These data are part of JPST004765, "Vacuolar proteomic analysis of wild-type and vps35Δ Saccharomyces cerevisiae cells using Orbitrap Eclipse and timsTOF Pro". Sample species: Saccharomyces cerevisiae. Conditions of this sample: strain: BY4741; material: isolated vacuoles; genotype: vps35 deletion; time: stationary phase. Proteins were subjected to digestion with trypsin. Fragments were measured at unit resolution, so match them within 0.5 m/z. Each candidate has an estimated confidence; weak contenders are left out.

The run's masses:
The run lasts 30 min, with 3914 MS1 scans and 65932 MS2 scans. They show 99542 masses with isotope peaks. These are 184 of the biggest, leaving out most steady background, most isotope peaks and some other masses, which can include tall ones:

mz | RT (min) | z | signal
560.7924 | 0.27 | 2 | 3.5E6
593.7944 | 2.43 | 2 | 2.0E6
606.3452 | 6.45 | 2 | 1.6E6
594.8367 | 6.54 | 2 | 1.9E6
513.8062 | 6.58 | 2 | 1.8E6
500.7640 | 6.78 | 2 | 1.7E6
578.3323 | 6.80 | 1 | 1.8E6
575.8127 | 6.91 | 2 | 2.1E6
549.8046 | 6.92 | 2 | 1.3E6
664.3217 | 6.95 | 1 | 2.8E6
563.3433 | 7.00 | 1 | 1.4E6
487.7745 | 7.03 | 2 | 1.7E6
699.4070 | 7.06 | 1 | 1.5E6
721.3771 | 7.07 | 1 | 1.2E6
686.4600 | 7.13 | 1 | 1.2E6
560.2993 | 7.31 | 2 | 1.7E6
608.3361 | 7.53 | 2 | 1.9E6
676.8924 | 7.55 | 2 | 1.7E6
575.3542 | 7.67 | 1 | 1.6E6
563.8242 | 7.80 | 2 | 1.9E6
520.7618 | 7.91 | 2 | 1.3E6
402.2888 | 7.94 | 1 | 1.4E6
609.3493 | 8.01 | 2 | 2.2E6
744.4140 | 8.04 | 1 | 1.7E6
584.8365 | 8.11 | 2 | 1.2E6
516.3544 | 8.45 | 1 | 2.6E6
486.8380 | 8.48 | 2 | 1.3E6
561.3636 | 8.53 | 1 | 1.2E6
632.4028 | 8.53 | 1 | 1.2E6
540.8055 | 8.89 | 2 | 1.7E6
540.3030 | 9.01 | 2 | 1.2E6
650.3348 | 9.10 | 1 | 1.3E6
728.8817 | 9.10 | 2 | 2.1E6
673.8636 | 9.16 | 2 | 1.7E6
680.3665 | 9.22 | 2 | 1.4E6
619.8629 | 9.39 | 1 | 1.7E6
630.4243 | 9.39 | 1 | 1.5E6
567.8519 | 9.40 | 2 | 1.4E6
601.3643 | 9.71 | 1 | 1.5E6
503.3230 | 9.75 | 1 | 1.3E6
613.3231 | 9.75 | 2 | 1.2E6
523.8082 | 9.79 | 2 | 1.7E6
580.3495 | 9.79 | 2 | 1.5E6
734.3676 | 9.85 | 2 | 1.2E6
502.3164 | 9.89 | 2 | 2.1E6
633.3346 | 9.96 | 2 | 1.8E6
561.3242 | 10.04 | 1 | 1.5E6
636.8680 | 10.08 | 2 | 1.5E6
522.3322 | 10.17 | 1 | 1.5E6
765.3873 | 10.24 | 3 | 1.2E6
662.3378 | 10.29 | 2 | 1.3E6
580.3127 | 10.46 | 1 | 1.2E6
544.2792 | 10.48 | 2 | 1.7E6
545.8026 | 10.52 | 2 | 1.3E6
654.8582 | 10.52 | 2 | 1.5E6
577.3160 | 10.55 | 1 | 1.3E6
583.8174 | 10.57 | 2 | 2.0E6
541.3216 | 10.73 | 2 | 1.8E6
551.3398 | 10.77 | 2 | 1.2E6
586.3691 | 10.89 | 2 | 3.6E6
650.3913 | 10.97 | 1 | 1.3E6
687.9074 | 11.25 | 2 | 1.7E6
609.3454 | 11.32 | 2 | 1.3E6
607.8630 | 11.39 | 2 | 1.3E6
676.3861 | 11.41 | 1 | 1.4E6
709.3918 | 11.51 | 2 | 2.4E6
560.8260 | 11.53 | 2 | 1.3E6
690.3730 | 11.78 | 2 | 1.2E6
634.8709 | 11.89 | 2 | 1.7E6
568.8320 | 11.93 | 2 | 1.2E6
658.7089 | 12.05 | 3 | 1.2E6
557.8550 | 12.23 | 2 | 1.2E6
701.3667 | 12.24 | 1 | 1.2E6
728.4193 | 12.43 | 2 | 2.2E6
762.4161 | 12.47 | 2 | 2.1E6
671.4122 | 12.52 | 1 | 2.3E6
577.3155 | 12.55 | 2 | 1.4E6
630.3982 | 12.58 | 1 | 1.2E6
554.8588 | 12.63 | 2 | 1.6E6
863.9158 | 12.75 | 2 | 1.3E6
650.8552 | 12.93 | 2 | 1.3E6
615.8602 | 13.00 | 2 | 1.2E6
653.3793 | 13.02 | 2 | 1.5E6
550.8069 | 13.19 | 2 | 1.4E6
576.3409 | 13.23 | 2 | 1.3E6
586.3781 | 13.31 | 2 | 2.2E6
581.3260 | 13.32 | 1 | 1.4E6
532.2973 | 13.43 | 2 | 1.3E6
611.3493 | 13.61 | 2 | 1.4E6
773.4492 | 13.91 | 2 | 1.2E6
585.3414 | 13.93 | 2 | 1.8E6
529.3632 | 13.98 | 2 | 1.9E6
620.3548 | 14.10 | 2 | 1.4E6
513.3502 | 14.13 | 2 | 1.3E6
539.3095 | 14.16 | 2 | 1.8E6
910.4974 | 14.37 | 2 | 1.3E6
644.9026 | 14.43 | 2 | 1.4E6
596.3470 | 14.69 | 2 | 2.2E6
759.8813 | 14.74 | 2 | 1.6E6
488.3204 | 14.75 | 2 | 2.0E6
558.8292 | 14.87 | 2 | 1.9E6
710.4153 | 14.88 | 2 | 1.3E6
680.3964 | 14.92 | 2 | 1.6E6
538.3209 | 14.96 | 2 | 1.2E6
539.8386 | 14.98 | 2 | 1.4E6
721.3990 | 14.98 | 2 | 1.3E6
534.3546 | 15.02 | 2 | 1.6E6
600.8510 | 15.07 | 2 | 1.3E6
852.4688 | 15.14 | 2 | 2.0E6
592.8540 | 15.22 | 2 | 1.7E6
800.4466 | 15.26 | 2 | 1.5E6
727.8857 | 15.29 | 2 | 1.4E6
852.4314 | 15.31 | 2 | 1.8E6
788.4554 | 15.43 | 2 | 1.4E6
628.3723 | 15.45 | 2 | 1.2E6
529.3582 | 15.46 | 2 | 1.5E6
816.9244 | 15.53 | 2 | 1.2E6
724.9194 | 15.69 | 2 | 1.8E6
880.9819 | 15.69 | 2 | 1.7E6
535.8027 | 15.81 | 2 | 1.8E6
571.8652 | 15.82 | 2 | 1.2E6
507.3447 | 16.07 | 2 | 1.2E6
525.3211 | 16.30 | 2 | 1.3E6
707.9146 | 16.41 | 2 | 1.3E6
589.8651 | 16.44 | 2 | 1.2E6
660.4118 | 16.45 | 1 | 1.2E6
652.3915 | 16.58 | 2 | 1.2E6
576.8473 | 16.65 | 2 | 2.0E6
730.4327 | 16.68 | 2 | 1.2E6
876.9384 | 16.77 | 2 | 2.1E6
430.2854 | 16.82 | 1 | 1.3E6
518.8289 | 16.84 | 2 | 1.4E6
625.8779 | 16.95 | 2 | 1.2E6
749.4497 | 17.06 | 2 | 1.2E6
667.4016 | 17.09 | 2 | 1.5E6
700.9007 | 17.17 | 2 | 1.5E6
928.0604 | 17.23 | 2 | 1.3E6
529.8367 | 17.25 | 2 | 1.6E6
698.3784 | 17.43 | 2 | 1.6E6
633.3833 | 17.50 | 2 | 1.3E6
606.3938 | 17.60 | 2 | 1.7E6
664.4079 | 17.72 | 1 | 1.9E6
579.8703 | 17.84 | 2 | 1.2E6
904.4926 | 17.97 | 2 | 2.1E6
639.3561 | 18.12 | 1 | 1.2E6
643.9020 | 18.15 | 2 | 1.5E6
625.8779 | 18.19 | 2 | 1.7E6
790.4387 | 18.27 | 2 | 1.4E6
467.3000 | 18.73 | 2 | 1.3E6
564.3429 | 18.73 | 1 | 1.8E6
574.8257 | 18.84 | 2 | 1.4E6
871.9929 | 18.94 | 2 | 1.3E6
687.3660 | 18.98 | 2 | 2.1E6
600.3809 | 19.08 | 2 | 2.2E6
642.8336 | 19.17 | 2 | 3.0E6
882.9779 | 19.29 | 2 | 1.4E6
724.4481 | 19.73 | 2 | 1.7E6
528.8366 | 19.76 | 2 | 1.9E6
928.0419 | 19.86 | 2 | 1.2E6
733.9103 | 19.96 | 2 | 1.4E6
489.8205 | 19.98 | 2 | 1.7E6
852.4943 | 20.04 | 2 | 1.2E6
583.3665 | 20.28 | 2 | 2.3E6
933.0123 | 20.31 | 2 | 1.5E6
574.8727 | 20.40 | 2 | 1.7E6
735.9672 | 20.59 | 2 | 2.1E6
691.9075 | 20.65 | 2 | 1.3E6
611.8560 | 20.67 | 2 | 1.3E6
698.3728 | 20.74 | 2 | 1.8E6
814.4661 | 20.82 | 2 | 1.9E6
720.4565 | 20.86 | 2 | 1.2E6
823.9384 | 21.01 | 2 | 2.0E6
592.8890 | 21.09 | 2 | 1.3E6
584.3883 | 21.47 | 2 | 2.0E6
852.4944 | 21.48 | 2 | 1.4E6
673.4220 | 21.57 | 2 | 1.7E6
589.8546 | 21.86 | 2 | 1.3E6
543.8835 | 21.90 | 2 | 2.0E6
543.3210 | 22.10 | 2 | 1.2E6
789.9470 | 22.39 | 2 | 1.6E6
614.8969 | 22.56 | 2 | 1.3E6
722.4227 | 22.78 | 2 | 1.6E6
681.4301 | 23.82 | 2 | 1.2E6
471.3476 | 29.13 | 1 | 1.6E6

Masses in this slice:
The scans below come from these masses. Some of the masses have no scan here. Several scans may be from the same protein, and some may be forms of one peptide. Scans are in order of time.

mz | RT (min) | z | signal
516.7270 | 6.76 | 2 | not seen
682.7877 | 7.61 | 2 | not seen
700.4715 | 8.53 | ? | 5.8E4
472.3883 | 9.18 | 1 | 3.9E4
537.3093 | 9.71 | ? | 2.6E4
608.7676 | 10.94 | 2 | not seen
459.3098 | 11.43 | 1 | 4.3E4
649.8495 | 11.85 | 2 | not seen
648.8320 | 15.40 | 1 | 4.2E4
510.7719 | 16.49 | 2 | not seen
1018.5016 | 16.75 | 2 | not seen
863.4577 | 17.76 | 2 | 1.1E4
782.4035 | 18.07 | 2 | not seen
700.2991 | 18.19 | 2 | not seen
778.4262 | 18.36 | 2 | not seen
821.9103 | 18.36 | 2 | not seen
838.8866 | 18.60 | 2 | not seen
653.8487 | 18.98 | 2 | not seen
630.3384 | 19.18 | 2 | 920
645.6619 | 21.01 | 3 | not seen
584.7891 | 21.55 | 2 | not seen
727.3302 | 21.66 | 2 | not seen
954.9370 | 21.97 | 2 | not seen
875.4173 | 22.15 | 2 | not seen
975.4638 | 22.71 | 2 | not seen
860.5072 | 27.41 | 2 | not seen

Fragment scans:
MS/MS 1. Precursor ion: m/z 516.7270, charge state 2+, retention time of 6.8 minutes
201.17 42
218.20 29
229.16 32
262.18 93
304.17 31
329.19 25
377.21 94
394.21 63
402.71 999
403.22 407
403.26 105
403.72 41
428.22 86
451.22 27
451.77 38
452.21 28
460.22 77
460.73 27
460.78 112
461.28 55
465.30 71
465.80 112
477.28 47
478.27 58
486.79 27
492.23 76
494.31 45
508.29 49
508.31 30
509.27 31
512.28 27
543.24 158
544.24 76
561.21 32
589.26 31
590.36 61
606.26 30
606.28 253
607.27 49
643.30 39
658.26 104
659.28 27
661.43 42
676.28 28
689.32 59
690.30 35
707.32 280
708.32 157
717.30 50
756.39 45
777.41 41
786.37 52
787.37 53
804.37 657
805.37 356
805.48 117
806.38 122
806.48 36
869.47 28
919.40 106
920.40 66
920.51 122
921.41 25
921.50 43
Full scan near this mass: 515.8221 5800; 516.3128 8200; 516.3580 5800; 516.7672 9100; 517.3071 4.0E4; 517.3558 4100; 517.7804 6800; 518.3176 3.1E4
Proposed sequence: LDPTNDDDK
Probability: 99%
Source protein: Elongation factor 1-gamma 1 (CAM1, P29547)
Identified fragments: {"402.71": "y7 2+", "804.37": "y7", "805.37": "y7 13C", "707.32": "y6", "606.28": "y5", "708.32": "y6 13C", "919.40": "y8", "377.21": "y3", "262.18": "y2", "460.22": "y8 2+", "492.23": "y4", "920.40": "y8 13C", "689.32": "y6-H2O", "787.37": "y7-NH3", "786.37": "y7-H2O", "607.27": "y5 13C", "201.17": "a2", "229.16": "b2", "589.26": "y5-NH3"}

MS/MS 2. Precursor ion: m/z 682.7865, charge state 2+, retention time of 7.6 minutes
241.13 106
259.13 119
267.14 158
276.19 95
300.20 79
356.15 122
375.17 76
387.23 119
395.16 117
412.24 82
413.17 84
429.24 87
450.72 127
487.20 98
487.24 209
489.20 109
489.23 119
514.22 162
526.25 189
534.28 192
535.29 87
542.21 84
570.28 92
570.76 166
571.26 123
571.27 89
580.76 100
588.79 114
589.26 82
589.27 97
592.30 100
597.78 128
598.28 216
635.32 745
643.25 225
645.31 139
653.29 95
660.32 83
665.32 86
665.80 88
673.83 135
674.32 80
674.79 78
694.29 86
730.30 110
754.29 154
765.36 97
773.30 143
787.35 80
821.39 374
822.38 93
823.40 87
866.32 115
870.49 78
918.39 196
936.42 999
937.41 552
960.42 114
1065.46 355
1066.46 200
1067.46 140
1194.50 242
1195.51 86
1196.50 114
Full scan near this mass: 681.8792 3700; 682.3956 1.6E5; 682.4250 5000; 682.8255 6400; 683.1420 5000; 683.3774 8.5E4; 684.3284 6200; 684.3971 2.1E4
Proposed sequence: GLEEDGETEEEK
Probability: 99%
Source protein: Eukaryotic translation initiation factor 2 subunit gamma (GCD11, P32481)
Identified fragments: {"936.42": "y8", "635.32": "y5", "937.41": "y8 13C", "821.39": "y7", "1065.46": "y9", "1194.50": "y10", "1066.46": "y9 13C", "918.39": "y8-H2O", "534.28": "y4", "526.25": "b5-H2O", "673.83": "p-H2O 2+", "597.78": "y10 2+", "259.13": "y2-NH3", "387.23": "y3-H2O", "960.42": "b9", "730.30": "b7", "276.19": "y2", "822.38": "y7 13C", "429.24": "b4", "535.29": "y4 13C", "1195.51": "y10 13C", "300.20": "b3"}

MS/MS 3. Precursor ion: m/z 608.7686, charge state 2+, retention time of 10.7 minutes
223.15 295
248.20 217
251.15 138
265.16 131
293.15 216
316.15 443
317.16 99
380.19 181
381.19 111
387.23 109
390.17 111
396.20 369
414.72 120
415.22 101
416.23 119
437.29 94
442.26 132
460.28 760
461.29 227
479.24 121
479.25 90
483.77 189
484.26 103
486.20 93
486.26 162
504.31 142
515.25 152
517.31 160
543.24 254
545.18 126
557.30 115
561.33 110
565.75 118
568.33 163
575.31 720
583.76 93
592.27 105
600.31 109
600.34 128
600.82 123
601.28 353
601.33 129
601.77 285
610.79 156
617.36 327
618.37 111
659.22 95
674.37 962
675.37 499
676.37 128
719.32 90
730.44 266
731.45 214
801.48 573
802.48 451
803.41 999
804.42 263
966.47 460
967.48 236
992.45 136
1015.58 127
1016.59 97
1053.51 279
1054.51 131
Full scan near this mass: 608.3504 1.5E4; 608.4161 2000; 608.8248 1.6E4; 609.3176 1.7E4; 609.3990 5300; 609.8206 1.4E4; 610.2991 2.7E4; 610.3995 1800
Proposed sequence: YSYEVDPDTK
Probability: 99%
Source protein: Periplasmic acid trehalase ATH1 (ATH1, P48016)
Identified fragments: {"803.41": "y7", "674.37": "y6", "460.28": "y4", "575.31": "y5", "675.37": "y6 13C", "966.47": "y8", "396.20": "b3-H2O", "223.15": "a2", "1053.51": "y9", "804.42": "y7 13C", "543.24": "b4", "967.48": "y8 13C", "461.29": "y4 13C", "248.20": "y2", "483.77": "y8 2+", "515.25": "a4", "251.15": "b2", "442.26": "y4-H2O", "1054.51": "y9 13C", "557.30": "y5-H2O"}

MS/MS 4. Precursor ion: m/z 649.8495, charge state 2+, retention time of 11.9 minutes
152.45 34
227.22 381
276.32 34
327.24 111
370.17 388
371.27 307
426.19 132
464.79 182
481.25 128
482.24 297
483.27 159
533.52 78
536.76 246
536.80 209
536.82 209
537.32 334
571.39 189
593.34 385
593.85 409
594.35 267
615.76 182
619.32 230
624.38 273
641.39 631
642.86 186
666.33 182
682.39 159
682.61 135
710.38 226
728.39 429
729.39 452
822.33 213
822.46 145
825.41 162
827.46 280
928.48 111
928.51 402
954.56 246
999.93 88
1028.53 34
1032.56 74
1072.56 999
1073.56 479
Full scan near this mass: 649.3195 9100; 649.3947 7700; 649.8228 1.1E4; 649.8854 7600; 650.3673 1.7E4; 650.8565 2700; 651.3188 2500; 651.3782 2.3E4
Proposed sequence: LIGSTVIDHDTK
Probability: 99%
Source protein: Bypass of stop codon protein 2 (BSC2, Q05611)
Identified fragments: {"1072.56": "y10", "1073.56": "y10 13C", "728.39": "y6", "928.51": "y8", "593.34": "y11 2+", "227.22": "b2", "482.24": "y4-H2O", "827.46": "y7", "536.76": "y10 2+", "710.38": "y6-H2O", "571.39": "b6", "464.79": "y8 2+"}

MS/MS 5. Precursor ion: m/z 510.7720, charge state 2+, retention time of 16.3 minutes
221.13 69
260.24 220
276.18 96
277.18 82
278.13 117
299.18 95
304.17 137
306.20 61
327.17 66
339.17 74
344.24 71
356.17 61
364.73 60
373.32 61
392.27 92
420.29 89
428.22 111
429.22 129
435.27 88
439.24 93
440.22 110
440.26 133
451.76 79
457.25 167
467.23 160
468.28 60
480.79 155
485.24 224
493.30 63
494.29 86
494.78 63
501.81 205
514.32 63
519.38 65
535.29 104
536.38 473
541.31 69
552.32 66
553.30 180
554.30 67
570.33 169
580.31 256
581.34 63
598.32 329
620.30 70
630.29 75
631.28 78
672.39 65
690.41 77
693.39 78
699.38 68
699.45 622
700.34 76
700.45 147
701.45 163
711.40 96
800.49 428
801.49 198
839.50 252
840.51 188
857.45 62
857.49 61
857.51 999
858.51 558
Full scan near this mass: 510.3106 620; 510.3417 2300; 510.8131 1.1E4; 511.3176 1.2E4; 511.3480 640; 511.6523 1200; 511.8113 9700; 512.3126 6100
Proposed sequence: YGTYYLLK
Probability: 99%
Source protein: Periplasmic acid trehalase ATH1 (ATH1, P48016)
Identified fragments: {"857.51": "y7", "699.45": "y5", "858.51": "y7 13C", "536.38": "y4", "800.49": "y6", "839.50": "y7-H2O", "485.24": "b4", "260.24": "y2", "501.81": "p-H2O 2+", "801.49": "y6 13C", "457.25": "a4", "467.23": "b4-H2O", "304.17": "b3-H2O", "429.22": "y7 2+", "700.34": "y5 13C", "630.29": "b5-H2O", "620.30": "a5", "221.13": "b2", "519.38": "y4-NH3", "373.32": "y3", "468.28": "b4-H2O 13C"}

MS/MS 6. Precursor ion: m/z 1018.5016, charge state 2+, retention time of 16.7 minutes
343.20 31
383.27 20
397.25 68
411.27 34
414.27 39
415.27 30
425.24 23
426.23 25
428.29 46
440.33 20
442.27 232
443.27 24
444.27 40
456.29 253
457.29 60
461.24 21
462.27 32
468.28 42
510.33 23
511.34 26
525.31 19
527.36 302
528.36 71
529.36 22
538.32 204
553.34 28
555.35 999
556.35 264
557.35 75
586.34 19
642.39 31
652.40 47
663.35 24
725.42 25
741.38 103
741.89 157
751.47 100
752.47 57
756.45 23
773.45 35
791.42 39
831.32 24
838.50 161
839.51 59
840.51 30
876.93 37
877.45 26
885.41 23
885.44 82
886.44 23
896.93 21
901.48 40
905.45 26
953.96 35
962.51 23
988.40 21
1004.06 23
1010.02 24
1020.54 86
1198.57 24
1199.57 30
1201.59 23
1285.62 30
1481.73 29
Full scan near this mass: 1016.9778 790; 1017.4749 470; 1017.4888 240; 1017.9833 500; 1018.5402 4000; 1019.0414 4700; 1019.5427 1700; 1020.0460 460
Proposed sequence: ILDNVPVSPSEPYYEASR
Probability: 90%
Source protein: Periplasmic acid trehalase ATH1 (ATH1, P48016)
Identified fragments: {"555.35": "b5", "527.36": "a5", "556.35": "b5 13C", "456.29": "b4", "538.32": "b5-NH3", "838.50": "b8", "741.38": "y13 2+", "751.47": "b7", "885.44": "y7", "457.29": "b4 13C", "839.51": "b8 13C", "752.47": "b7 13C", "652.40": "b6", "428.29": "a4", "444.27": "y4-H2O", "462.27": "y4", "1285.62": "y11", "1481.73": "y13", "905.45": "y16 2+", "1198.57": "y10", "886.44": "y7 13C"}

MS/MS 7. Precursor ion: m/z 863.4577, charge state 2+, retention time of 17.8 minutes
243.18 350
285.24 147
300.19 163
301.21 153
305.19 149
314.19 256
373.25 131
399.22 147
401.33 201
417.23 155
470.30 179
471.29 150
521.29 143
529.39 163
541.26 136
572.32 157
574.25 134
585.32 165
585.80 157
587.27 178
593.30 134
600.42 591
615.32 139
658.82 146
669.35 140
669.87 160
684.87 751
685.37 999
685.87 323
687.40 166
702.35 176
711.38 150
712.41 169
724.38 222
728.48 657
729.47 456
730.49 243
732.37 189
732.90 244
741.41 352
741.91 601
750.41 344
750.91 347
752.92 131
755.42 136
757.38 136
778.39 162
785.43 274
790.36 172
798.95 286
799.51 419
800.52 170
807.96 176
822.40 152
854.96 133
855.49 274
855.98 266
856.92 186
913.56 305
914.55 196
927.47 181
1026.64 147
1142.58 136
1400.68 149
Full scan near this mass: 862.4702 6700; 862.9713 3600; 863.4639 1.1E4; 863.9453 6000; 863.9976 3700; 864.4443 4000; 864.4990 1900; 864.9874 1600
Proposed sequence: LLGADDDLNAQAQIIR
Probability: 99%
Source protein: Elongation factor 1-gamma 1 (CAM1, P29547)
Identified fragments: {"728.48": "y6", "600.42": "y5", "799.51": "y7", "741.41": "y14-H2O 2+", "750.41": "y14 2+", "913.56": "y8", "785.43": "a8", "401.33": "y3", "914.55": "y8 13C", "927.47": "b9", "470.30": "b5", "800.52": "y7 13C", "585.32": "b6", "529.39": "y4", "1026.64": "y9"}

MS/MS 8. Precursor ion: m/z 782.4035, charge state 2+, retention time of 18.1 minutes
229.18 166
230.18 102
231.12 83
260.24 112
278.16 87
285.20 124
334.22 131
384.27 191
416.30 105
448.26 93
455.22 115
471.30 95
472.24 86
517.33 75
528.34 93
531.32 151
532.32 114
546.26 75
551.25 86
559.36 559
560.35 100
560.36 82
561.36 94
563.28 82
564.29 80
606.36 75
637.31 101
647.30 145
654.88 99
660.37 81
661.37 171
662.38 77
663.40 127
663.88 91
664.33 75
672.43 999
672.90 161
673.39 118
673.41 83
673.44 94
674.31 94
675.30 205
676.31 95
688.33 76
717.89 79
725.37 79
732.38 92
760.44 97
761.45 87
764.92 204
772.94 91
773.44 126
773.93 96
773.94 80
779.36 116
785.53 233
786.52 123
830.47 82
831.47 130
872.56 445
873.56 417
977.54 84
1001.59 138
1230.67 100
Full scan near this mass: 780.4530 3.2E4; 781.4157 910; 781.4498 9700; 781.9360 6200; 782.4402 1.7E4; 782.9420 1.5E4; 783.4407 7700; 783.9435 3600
Proposed sequence: GYINDESILNNAIK
Probability: 99%
Source protein: Periplasmic acid trehalase ATH1 (ATH1, P48016)
Identified fragments: {"672.43": "y6", "559.36": "y5", "872.56": "y8", "785.53": "y7", "675.30": "b6-NH3", "1001.59": "y9", "334.22": "b3", "773.44": "p-H2O 2+", "786.52": "y7 13C", "779.36": "b7", "260.24": "y2", "560.35": "y5 13C", "1230.67": "y11", "676.31": "b6-NH3 13C", "448.26": "b4", "977.54": "a9", "563.28": "b5", "546.26": "b5-NH3"}

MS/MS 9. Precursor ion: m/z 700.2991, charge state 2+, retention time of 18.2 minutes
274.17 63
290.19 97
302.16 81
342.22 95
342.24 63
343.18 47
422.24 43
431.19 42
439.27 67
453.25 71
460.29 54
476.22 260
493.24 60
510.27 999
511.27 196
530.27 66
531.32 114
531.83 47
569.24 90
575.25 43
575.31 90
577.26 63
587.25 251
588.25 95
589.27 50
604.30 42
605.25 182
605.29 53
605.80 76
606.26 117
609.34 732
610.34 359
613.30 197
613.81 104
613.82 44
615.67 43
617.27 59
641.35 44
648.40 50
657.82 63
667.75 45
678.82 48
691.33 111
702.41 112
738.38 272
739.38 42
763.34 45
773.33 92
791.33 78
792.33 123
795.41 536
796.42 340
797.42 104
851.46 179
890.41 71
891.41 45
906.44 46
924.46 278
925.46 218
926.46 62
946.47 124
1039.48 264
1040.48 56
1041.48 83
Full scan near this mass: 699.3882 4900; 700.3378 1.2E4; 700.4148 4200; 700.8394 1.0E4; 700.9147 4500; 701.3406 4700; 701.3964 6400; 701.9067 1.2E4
Proposed sequence: SSWDEWVGYDR
Probability: 99%
Source protein: Chromatin modification-related protein EAF3 (EAF3, Q12432)
Identified fragments: {"510.27": "y4", "609.34": "y5", "795.41": "y6", "610.34": "y5 13C", "796.42": "y6 13C", "924.46": "y7", "1039.48": "y8", "476.22": "b4", "587.25": "b5-H2O", "613.30": "y9 2+", "511.27": "y4 13C", "605.25": "b5", "691.33": "p-H2O 2+", "290.19": "y2", "588.25": "b5-H2O 13C", "773.33": "b6-H2O", "791.33": "b6", "890.41": "b7", "453.25": "y3", "577.26": "a5", "493.24": "y4-NH3", "1040.48": "y8 13C", "906.44": "y7-H2O", "891.41": "b7 13C", "763.34": "a6"}

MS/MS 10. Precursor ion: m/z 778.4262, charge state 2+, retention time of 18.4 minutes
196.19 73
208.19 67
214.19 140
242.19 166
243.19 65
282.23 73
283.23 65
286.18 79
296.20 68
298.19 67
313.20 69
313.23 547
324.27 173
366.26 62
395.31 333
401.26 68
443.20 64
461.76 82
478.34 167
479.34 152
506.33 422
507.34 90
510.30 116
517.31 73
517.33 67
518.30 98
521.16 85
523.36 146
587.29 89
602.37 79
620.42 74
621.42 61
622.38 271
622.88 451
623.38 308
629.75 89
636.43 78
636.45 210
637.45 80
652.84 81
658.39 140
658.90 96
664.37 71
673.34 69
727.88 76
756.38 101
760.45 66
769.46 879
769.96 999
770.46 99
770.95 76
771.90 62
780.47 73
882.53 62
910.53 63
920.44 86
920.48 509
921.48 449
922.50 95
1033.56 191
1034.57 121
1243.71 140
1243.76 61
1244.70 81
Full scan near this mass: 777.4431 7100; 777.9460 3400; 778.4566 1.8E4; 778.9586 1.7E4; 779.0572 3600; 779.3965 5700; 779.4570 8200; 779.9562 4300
Proposed sequence: QIAPILPGQQFTDK
Probability: 45%
Source protein: Oxysterol-binding protein homolog 6 (OSH6, Q02201), if the peptide is right
Identified fragments: {"769.46": "p-H2O 2+", "313.23": "b3", "920.48": "y8", "506.33": "b5-NH3", "622.38": "y11 2+", "636.45": "b6", "1033.56": "y9", "242.19": "b2", "523.36": "b5", "214.19": "a2", "1243.71": "y11", "1034.57": "y9 13C", "510.30": "y4", "507.34": "b5-NH3 13C", "637.45": "b6 13C", "620.42": "y5-H2O", "517.31": "y9 2+", "296.20": "b3-NH3"}

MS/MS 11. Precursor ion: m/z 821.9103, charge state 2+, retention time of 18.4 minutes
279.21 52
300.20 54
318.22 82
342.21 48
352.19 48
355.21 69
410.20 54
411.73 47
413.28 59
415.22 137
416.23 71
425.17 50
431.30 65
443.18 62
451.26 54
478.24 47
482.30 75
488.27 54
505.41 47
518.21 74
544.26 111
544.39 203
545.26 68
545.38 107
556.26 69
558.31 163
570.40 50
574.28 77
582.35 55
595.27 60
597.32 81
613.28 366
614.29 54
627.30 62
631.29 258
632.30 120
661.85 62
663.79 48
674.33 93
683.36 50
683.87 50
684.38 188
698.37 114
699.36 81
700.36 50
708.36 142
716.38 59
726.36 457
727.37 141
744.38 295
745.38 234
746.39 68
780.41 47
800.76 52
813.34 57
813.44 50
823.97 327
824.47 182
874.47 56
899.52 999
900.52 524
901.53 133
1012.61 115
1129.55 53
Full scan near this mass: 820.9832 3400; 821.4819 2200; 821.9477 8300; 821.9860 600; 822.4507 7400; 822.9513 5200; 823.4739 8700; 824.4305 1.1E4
Proposed sequence: LGEDESIPEEIINGK
Probability: 99%
Source protein: Chromatin modification-related protein EAF3 (EAF3, Q12432)
Identified fragments: {"899.52": "y8", "900.52": "y8 13C", "726.36": "b7-H2O", "613.28": "b6-H2O", "744.38": "b7", "631.29": "b6", "544.39": "y5", "727.37": "b7-H2O 13C", "415.22": "b4", "632.30": "b6 13C", "1012.61": "y9", "544.26": "b5", "318.22": "y3", "545.26": "y5 13C", "431.30": "y4", "716.38": "a7", "413.28": "y4-H2O"}

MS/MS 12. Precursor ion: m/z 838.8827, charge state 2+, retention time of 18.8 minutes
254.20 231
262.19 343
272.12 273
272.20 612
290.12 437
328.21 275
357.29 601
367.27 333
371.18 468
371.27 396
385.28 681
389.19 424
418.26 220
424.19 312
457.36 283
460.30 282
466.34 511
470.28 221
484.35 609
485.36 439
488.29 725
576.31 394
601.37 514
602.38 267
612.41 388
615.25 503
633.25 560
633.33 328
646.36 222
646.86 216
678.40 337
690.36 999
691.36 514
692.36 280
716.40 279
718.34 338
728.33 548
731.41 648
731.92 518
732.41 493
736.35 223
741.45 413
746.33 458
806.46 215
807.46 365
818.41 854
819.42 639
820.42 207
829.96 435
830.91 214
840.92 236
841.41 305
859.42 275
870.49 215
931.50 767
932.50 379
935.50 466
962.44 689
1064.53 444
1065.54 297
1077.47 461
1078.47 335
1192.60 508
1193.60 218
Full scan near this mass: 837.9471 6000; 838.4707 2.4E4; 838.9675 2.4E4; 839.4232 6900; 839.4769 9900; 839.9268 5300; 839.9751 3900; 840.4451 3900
Proposed sequence: EC[Carbamidomethyl]VEDILQGGN[Deamidated]GWAK
Probability: 90%
Source protein: Uncharacterized protein YBL086C (YBL086C, P38177)
Identified fragments: {"690.36": "y7", "818.41": "y8", "931.50": "y9", "728.33": "b6-H2O", "691.36": "y7 13C", "466.34": "y9 2+", "615.25": "b5-H2O or y6-H2O", "371.18": "b3-H2O", "746.33": "b6", "290.12": "b2", "829.96": "p-H2O 2+", "389.19": "b3", "576.31": "y5", "932.50": "y9 13C", "262.19": "a2", "633.33": "y6", "841.41": "b7-H2O", "859.42": "b7", "272.12": "b2-H2O"}

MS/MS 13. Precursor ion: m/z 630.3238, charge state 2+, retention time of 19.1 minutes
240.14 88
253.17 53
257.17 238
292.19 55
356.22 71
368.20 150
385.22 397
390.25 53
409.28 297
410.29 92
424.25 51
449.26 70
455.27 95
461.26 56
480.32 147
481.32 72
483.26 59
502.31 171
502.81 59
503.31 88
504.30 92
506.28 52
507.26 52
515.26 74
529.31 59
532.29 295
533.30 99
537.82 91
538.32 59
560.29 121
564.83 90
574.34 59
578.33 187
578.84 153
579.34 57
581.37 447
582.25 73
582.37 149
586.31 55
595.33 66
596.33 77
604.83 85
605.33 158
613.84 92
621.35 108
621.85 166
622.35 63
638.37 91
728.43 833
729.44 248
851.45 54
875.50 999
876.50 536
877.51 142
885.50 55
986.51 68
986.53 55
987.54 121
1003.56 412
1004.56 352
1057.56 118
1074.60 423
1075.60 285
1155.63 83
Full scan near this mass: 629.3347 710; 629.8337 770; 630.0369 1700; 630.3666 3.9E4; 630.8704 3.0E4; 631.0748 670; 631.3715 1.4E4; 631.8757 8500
Proposed sequence: NAAQFFTAYVK
Probability: 99%
Source protein: Periplasmic acid trehalase ATH1 (ATH1, P48016)
Identified fragments: {"875.50": "y7", "728.43": "y6", "876.50": "y7 13C", "581.37": "y5", "1074.60": "y9", "1003.56": "y8", "385.22": "b4", "409.28": "y3", "532.29": "b5", "1075.60": "y9 13C", "729.44": "y6 13C", "257.17": "b3", "502.31": "y8 2+", "368.20": "b4-NH3", "480.32": "y4", "1057.56": "y9-NH3", "621.35": "p-H2O 2+", "533.30": "b5 13C", "410.29": "y3 13C", "504.30": "a5", "537.82": "y9 2+", "240.14": "b3-NH3", "515.26": "b5-NH3", "582.25": "y5 13C", "851.45": "b8"}

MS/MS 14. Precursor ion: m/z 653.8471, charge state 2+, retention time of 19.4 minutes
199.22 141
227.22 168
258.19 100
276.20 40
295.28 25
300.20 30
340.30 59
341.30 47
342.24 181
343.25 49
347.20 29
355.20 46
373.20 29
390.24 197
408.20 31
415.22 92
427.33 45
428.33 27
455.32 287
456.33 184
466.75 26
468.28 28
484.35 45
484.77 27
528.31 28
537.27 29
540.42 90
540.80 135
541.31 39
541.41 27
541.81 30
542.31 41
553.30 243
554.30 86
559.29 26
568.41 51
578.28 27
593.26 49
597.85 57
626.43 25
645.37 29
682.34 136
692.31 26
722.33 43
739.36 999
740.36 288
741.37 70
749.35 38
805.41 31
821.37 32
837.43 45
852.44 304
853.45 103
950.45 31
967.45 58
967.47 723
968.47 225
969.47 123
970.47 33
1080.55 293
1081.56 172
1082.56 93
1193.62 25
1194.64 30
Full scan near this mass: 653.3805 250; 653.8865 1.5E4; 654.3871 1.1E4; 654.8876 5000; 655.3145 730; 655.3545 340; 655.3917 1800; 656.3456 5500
Proposed sequence: LLIDLGEYNEK
Probability: 99%
Source protein: Periplasmic acid trehalase ATH1 (ATH1, P48016)
Identified fragments: {"739.36": "y6", "967.47": "y8", "852.44": "y7", "1080.55": "y9", "740.36": "y6 13C", "455.32": "b4", "553.30": "y4", "968.47": "y8 13C", "390.24": "y3", "1081.56": "y9 13C", "227.22": "b2", "199.22": "a2", "682.34": "y5", "540.80": "y9 2+", "853.45": "y7 13C", "258.19": "y2-H2O", "540.42": "a5", "554.30": "y4 13C", "340.30": "b3", "568.41": "b5", "427.33": "a4", "484.35": "y8 2+", "722.33": "y6-NH3", "276.20": "y2", "950.45": "y8-NH3", "373.20": "y3-NH3", "1193.62": "y10"}

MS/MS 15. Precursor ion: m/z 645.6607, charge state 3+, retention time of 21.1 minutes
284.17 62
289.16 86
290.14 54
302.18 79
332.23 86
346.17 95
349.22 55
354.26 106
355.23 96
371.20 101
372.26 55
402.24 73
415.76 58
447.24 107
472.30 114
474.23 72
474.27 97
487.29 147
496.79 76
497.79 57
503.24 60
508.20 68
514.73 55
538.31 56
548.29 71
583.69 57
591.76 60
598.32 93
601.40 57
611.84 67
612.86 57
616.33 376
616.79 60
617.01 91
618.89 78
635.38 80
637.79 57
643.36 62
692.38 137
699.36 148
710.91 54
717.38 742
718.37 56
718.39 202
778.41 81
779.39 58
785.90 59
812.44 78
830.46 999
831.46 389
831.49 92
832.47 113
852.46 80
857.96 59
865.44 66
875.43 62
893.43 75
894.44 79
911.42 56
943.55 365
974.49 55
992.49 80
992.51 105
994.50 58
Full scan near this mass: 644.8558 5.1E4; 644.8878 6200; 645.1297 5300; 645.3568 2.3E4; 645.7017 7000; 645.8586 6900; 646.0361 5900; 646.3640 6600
Proposed sequence: DVSSNIYNVILTEDQPK
Probability: 99%
Source protein: Periplasmic acid trehalase ATH1 (ATH1, P48016)
Identified fragments: {"830.46": "y7", "717.38": "y6", "831.46": "y7 13C", "616.33": "y5 or b6", "943.55": "y8", "699.36": "y6-H2O", "487.29": "y4", "472.30": "y8 2+", "447.24": "b8 2+", "354.26": "y3-H2O", "992.51": "b9", "371.20": "b4-H2O", "598.32": "b6-H2O or y5-H2O", "302.18": "b3", "812.44": "y7-H2O", "496.79": "b9 2+", "893.43": "b8", "875.43": "b8-H2O", "284.17": "b3-H2O", "503.24": "b5", "415.76": "y7 2+", "718.37": "y6 13C", "974.49": "b9-H2O"}

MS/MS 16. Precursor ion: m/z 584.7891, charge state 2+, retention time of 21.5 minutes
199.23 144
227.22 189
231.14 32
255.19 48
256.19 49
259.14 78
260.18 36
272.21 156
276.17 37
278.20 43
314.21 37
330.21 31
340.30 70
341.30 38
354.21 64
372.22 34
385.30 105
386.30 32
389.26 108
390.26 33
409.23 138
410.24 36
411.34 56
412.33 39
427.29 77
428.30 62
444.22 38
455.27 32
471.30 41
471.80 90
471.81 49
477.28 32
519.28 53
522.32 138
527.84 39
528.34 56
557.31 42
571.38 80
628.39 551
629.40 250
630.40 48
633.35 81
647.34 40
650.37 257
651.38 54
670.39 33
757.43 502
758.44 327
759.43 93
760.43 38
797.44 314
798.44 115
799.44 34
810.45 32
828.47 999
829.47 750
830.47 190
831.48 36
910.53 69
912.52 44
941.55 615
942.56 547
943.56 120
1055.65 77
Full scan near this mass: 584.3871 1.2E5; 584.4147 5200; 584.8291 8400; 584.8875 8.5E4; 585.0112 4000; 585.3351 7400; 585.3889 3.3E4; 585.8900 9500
Proposed sequence: EELFQIMMK
Probability: 99%
Source protein: GTP-binding protein GTR1 (GTR1, Q00582)
Identified fragments: {"797.44": "y6", "650.37": "y5", "409.23": "y3", "522.32": "y4", "798.44": "y6 13C", "633.35": "y5-NH3", "259.14": "b2", "910.53": "y7", "354.21": "b3-H2O", "651.38": "y5 13C", "519.28": "b4", "278.20": "y2", "647.34": "b5", "760.43": "b6", "410.24": "y3 13C", "372.22": "b3", "231.14": "a2"}

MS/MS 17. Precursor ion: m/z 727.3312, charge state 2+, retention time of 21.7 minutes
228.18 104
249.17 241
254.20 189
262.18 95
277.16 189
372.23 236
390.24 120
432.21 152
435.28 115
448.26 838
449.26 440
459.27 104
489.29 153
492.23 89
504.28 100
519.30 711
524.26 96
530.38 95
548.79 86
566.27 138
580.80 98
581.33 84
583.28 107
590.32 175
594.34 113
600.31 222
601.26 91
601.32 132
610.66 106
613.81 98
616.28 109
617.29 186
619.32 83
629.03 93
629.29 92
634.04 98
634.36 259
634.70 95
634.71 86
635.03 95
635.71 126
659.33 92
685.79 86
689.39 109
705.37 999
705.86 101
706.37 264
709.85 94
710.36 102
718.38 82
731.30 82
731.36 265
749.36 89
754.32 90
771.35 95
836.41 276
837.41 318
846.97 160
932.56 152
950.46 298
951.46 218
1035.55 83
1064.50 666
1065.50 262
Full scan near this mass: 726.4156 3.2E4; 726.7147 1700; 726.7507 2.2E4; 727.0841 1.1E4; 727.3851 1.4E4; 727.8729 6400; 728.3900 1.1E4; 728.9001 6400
Proposed sequence: EFINNMWAWDK
Probability: 99%
Source protein: Elongation factor 1-gamma 1 (CAM1, P29547)
Identified fragments: {"705.37": "y5", "448.26": "y3", "519.30": "y4", "1064.50": "y8", "950.46": "y7", "836.41": "y6", "731.36": "b6-H2O", "1065.50": "y8 13C", "249.17": "a2", "372.23": "b3-H2O", "600.31": "b5-H2O", "951.46": "y7 13C", "277.16": "b2", "390.24": "b3", "504.28": "b4", "262.18": "y2", "749.36": "b6", "718.38": "p-H2O 2+"}

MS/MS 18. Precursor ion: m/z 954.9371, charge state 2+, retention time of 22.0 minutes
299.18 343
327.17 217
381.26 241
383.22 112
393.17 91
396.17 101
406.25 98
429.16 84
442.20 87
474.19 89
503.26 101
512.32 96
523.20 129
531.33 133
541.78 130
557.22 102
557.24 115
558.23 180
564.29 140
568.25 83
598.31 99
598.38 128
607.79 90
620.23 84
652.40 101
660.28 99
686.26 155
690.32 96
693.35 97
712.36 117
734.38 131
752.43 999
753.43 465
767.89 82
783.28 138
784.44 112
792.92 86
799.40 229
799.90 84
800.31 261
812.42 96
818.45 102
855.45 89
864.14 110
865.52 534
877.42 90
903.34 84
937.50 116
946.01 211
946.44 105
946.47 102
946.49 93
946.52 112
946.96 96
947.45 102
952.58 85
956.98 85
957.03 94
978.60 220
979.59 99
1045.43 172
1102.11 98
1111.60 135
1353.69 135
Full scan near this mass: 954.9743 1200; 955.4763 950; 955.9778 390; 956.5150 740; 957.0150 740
Proposed sequence: YYDDENMILGSNLFSK
Probability: 99%
Source protein: Periplasmic acid trehalase ATH1 (ATH1, P48016)
Identified fragments: {"752.43": "y7", "865.52": "y8", "753.43": "y7 13C", "299.18": "a2", "800.31": "b6", "381.26": "y3", "978.60": "y9", "327.17": "b2", "946.01": "p-H2O 2+", "686.26": "b5", "783.28": "b6-NH3", "734.38": "y7-H2O or y13 2+", "557.24": "b4", "979.59": "y9 13C", "442.20": "b3", "903.34": "a7"}

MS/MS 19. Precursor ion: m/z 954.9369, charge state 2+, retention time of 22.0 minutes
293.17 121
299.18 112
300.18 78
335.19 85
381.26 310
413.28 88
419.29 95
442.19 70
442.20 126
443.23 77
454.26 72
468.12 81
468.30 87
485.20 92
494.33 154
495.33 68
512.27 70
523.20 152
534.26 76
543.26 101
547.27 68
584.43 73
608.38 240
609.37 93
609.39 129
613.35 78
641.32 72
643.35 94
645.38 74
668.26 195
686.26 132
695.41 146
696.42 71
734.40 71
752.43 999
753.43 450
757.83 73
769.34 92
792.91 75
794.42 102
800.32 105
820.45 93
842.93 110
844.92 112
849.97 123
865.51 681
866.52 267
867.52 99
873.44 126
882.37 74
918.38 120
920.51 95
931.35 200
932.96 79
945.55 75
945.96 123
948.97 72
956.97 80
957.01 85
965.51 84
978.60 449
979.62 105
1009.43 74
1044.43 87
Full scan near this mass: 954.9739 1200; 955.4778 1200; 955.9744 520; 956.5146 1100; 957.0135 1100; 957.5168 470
Same precursor as scan 18 and at about the same time. Recurring here: scan 18's b3, b5, b6, y3, y7, y8 and y9.
Proposed sequence: YYDDENMILGSNLFSK
Probability: 99%
Source protein: Periplasmic acid trehalase ATH1 (ATH1, P48016)
Identified fragments: {"752.43": "y7", "865.51": "y8", "753.43": "y7 13C", "978.60": "y9", "381.26": "y3", "866.52": "y8 13C", "608.38": "y5", "931.35": "b7", "668.26": "b5-H2O", "494.33": "y4", "695.41": "y6", "686.26": "b5", "442.20": "b3", "873.44": "y15 2+", "945.96": "p-H2O 2+", "299.18": "a2", "800.32": "b6", "979.62": "y9 13C", "609.37": "y5 13C", "1044.43": "b8", "696.42": "y6 13C", "495.33": "y4 13C"}

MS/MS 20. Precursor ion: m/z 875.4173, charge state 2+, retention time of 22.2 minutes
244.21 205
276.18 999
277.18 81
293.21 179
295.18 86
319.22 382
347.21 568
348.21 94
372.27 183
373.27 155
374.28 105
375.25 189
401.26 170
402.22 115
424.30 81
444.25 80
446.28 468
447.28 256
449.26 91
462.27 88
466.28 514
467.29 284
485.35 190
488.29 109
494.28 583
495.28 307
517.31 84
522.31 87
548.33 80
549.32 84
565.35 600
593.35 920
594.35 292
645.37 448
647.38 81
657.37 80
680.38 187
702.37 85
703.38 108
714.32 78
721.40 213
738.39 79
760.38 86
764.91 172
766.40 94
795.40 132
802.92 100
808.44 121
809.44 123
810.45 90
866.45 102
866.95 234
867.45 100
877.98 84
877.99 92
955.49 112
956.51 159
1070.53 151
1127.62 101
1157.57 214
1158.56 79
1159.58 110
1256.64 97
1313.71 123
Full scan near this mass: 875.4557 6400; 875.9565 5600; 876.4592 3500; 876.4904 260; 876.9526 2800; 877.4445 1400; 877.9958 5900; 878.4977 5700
Proposed sequence: FAGAFVSDFYC[Carbamidomethyl]LQPK
Probability: 99%
Source protein: Periplasmic acid trehalase ATH1 (ATH1, P48016)
Identified fragments: {"276.18": "b3", "593.35": "b6", "565.35": "a6", "494.28": "b5", "347.21": "b4", "466.28": "a5", "645.37": "y5", "319.22": "a4", "594.35": "b6 13C", "1157.57": "y9", "244.21": "y2", "485.35": "y4", "680.38": "b7", "372.27": "y3", "1070.53": "y8", "795.40": "b8", "808.44": "y6", "955.49": "y7", "866.45": "p-H2O 2+", "1256.64": "y10", "766.40": "y13 2+", "702.37": "y11 2+", "1158.56": "y9 13C"}

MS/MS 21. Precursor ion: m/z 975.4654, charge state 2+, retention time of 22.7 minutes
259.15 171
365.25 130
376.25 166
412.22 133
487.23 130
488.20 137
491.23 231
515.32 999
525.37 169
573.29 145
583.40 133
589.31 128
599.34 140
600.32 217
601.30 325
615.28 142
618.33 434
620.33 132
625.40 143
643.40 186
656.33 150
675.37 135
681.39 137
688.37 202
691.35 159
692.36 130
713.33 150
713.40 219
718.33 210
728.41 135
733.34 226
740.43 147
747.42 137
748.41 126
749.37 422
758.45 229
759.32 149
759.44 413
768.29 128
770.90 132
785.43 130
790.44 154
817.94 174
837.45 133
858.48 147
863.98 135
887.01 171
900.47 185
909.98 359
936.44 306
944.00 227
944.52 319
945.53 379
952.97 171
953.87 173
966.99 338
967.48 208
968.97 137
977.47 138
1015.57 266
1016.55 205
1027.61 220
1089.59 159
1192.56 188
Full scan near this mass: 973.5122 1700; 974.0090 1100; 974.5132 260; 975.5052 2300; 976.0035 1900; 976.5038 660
Compared with scan 17, the neutral mass is about 496.27 Da heavier. The peaks in common include scan 17's b6. Moved by the same mass: that scan's y2 to 758.45 (y7 here), y3 to 944.52 (y8 here), y4 to 1015.57 (y9 here).
Proposed sequence: EFINNMWAWDKPVSVN
Probability: 99%
Source protein: Elongation factor 1-gamma 1 (CAM1, P29547)
Identified fragments: {"515.32": "y5", "618.33": "b5", "749.37": "b6", "601.30": "b5-NH3 or y10 2+", "944.52": "y8", "1015.57": "y9", "758.45": "y7", "600.32": "b5-H2O", "1016.55": "y9 13C", "1192.56": "b9", "643.40": "y6", "259.15": "b2-H2O", "740.43": "y7-H2O", "625.40": "y6-H2O", "837.45": "y14 2+", "487.23": "b4-NH3"}

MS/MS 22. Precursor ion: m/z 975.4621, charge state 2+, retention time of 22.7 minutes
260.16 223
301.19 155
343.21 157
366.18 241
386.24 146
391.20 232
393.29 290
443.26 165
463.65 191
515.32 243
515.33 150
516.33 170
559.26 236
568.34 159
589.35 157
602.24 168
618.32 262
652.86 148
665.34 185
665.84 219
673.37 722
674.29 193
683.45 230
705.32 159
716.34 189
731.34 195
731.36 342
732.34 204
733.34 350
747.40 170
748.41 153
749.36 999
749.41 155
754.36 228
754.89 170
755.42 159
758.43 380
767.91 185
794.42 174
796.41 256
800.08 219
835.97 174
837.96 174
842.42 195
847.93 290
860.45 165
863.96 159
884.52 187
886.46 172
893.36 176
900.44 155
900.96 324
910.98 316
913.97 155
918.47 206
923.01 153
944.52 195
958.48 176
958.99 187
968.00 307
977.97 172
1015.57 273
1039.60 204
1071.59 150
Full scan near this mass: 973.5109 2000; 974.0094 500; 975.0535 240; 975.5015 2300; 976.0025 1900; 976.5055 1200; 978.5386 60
Same precursor as scan 21 and at about the same time. The peaks in common include that scan's b5, b6, y5, y7, y8 and y9.
Proposed sequence: EFINNMWAWDKPVSVN
Probability: 75%
Source protein: Elongation factor 1-gamma 1 (CAM1, P29547), if the peptide is right
Identified fragments: {"749.36": "b6", "758.43": "y7", "731.36": "b6-H2O", "910.98": "y15 2+", "1015.57": "y9", "618.32": "b5", "515.32": "y5", "918.47": "b7-NH3", "944.52": "y8", "301.19": "y3-H2O"}

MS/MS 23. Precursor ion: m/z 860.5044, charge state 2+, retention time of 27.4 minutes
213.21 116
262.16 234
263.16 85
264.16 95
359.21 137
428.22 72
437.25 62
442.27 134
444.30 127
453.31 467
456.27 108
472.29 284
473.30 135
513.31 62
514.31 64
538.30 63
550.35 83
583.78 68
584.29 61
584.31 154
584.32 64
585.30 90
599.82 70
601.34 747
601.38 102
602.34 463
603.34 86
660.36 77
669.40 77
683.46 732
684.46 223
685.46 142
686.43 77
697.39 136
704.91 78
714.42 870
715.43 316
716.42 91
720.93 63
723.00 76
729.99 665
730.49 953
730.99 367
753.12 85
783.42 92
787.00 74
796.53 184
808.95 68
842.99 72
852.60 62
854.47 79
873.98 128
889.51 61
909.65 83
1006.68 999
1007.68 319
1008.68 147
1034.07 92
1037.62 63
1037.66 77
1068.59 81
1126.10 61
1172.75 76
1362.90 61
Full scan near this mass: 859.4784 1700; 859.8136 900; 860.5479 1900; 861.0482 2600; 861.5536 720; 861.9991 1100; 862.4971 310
Proposed sequence: FNPIELPLLPGGIAIR
Probability: 90%
Source protein: Periplasmic acid trehalase ATH1 (ATH1, P48016)
Identified fragments: {"1006.68": "y10", "714.42": "b6", "601.34": "b5", "683.46": "y7", "729.99": "y14 2+", "1007.68": "y10 13C", "715.43": "b6 13C", "472.29": "b4 or y4", "262.16": "b2", "684.46": "y7 13C", "796.53": "y8", "584.31": "b5-NH3", "359.21": "b3 or y3", "697.39": "b6-NH3", "444.30": "a4", "783.42": "a7", "909.65": "y9", "1037.66": "b9", "787.00": "y15 2+"}

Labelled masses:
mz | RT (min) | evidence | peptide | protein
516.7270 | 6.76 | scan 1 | LDPTNDDDK | CAM1
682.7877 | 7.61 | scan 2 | GLEEDGETEEEK | GCD11
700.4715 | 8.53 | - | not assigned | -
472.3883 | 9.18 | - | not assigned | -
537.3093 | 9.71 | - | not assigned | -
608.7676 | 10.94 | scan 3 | YSYEVDPDTK | ATH1
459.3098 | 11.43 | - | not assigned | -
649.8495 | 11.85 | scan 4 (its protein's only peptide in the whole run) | LIGSTVIDHDTK | BSC2 (rests on one peptide)
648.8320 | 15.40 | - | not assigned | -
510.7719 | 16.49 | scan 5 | YGTYYLLK | ATH1
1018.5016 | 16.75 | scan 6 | ILDNVPVSPSEPYYEASR | ATH1
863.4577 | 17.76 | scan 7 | LLGADDDLNAQAQIIR | CAM1
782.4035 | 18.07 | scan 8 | GYINDESILNNAIK | ATH1
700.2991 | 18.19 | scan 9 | SSWDEWVGYDR | EAF3
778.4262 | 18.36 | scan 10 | QIAPILPGQQFTDK (only a guess) | OSH6, if the peptide is right
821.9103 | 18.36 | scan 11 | LGEDESIPEEIINGK | EAF3
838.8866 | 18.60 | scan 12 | EC[Carbamidomethyl]VEDILQGGN[Deamidated]GWAK | YBL086C
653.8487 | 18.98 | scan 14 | LLIDLGEYNEK | ATH1
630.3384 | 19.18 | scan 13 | NAAQFFTAYVK | ATH1
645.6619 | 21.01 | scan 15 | DVSSNIYNVILTEDQPK | ATH1
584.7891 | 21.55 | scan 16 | EELFQIMMK | GTR1
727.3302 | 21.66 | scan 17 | EFINNMWAWDK | CAM1
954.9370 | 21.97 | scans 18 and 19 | YYDDENMILGSNLFSK | ATH1
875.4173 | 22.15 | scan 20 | FAGAFVSDFYC[Carbamidomethyl]LQPK | ATH1
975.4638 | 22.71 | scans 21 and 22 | EFINNMWAWDKPVSVN | CAM1
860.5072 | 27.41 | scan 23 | FNPIELPLLPGGIAIR | ATH1

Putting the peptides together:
- Scans 1, 7, 17 and 21: 4 peptides of Elongation factor 1-gamma 1 (CAM1, P29547). These scans cover residues 83-98 and 378-402 of its 415 residues. Scan 22 may belong here too.
- Scans 3, 5, 6, 8, 13, 14, 15, 18, 19, 20 and 23: 10 peptides of Periplasmic acid trehalase ATH1 (ATH1, P48016). These scans cover residues 125-140, 191-205, 385-401, 616-626, 723-736, 830-839, 847-862, 937-944, 1005-1015 and 1129-1146 of its 1211 residues.
- Scans 9 and 11: 2 peptides of Chromatin modification-related protein EAF3 (EAF3, Q12432). These scans cover residues 61-75 and 86-96 of its 401 residues.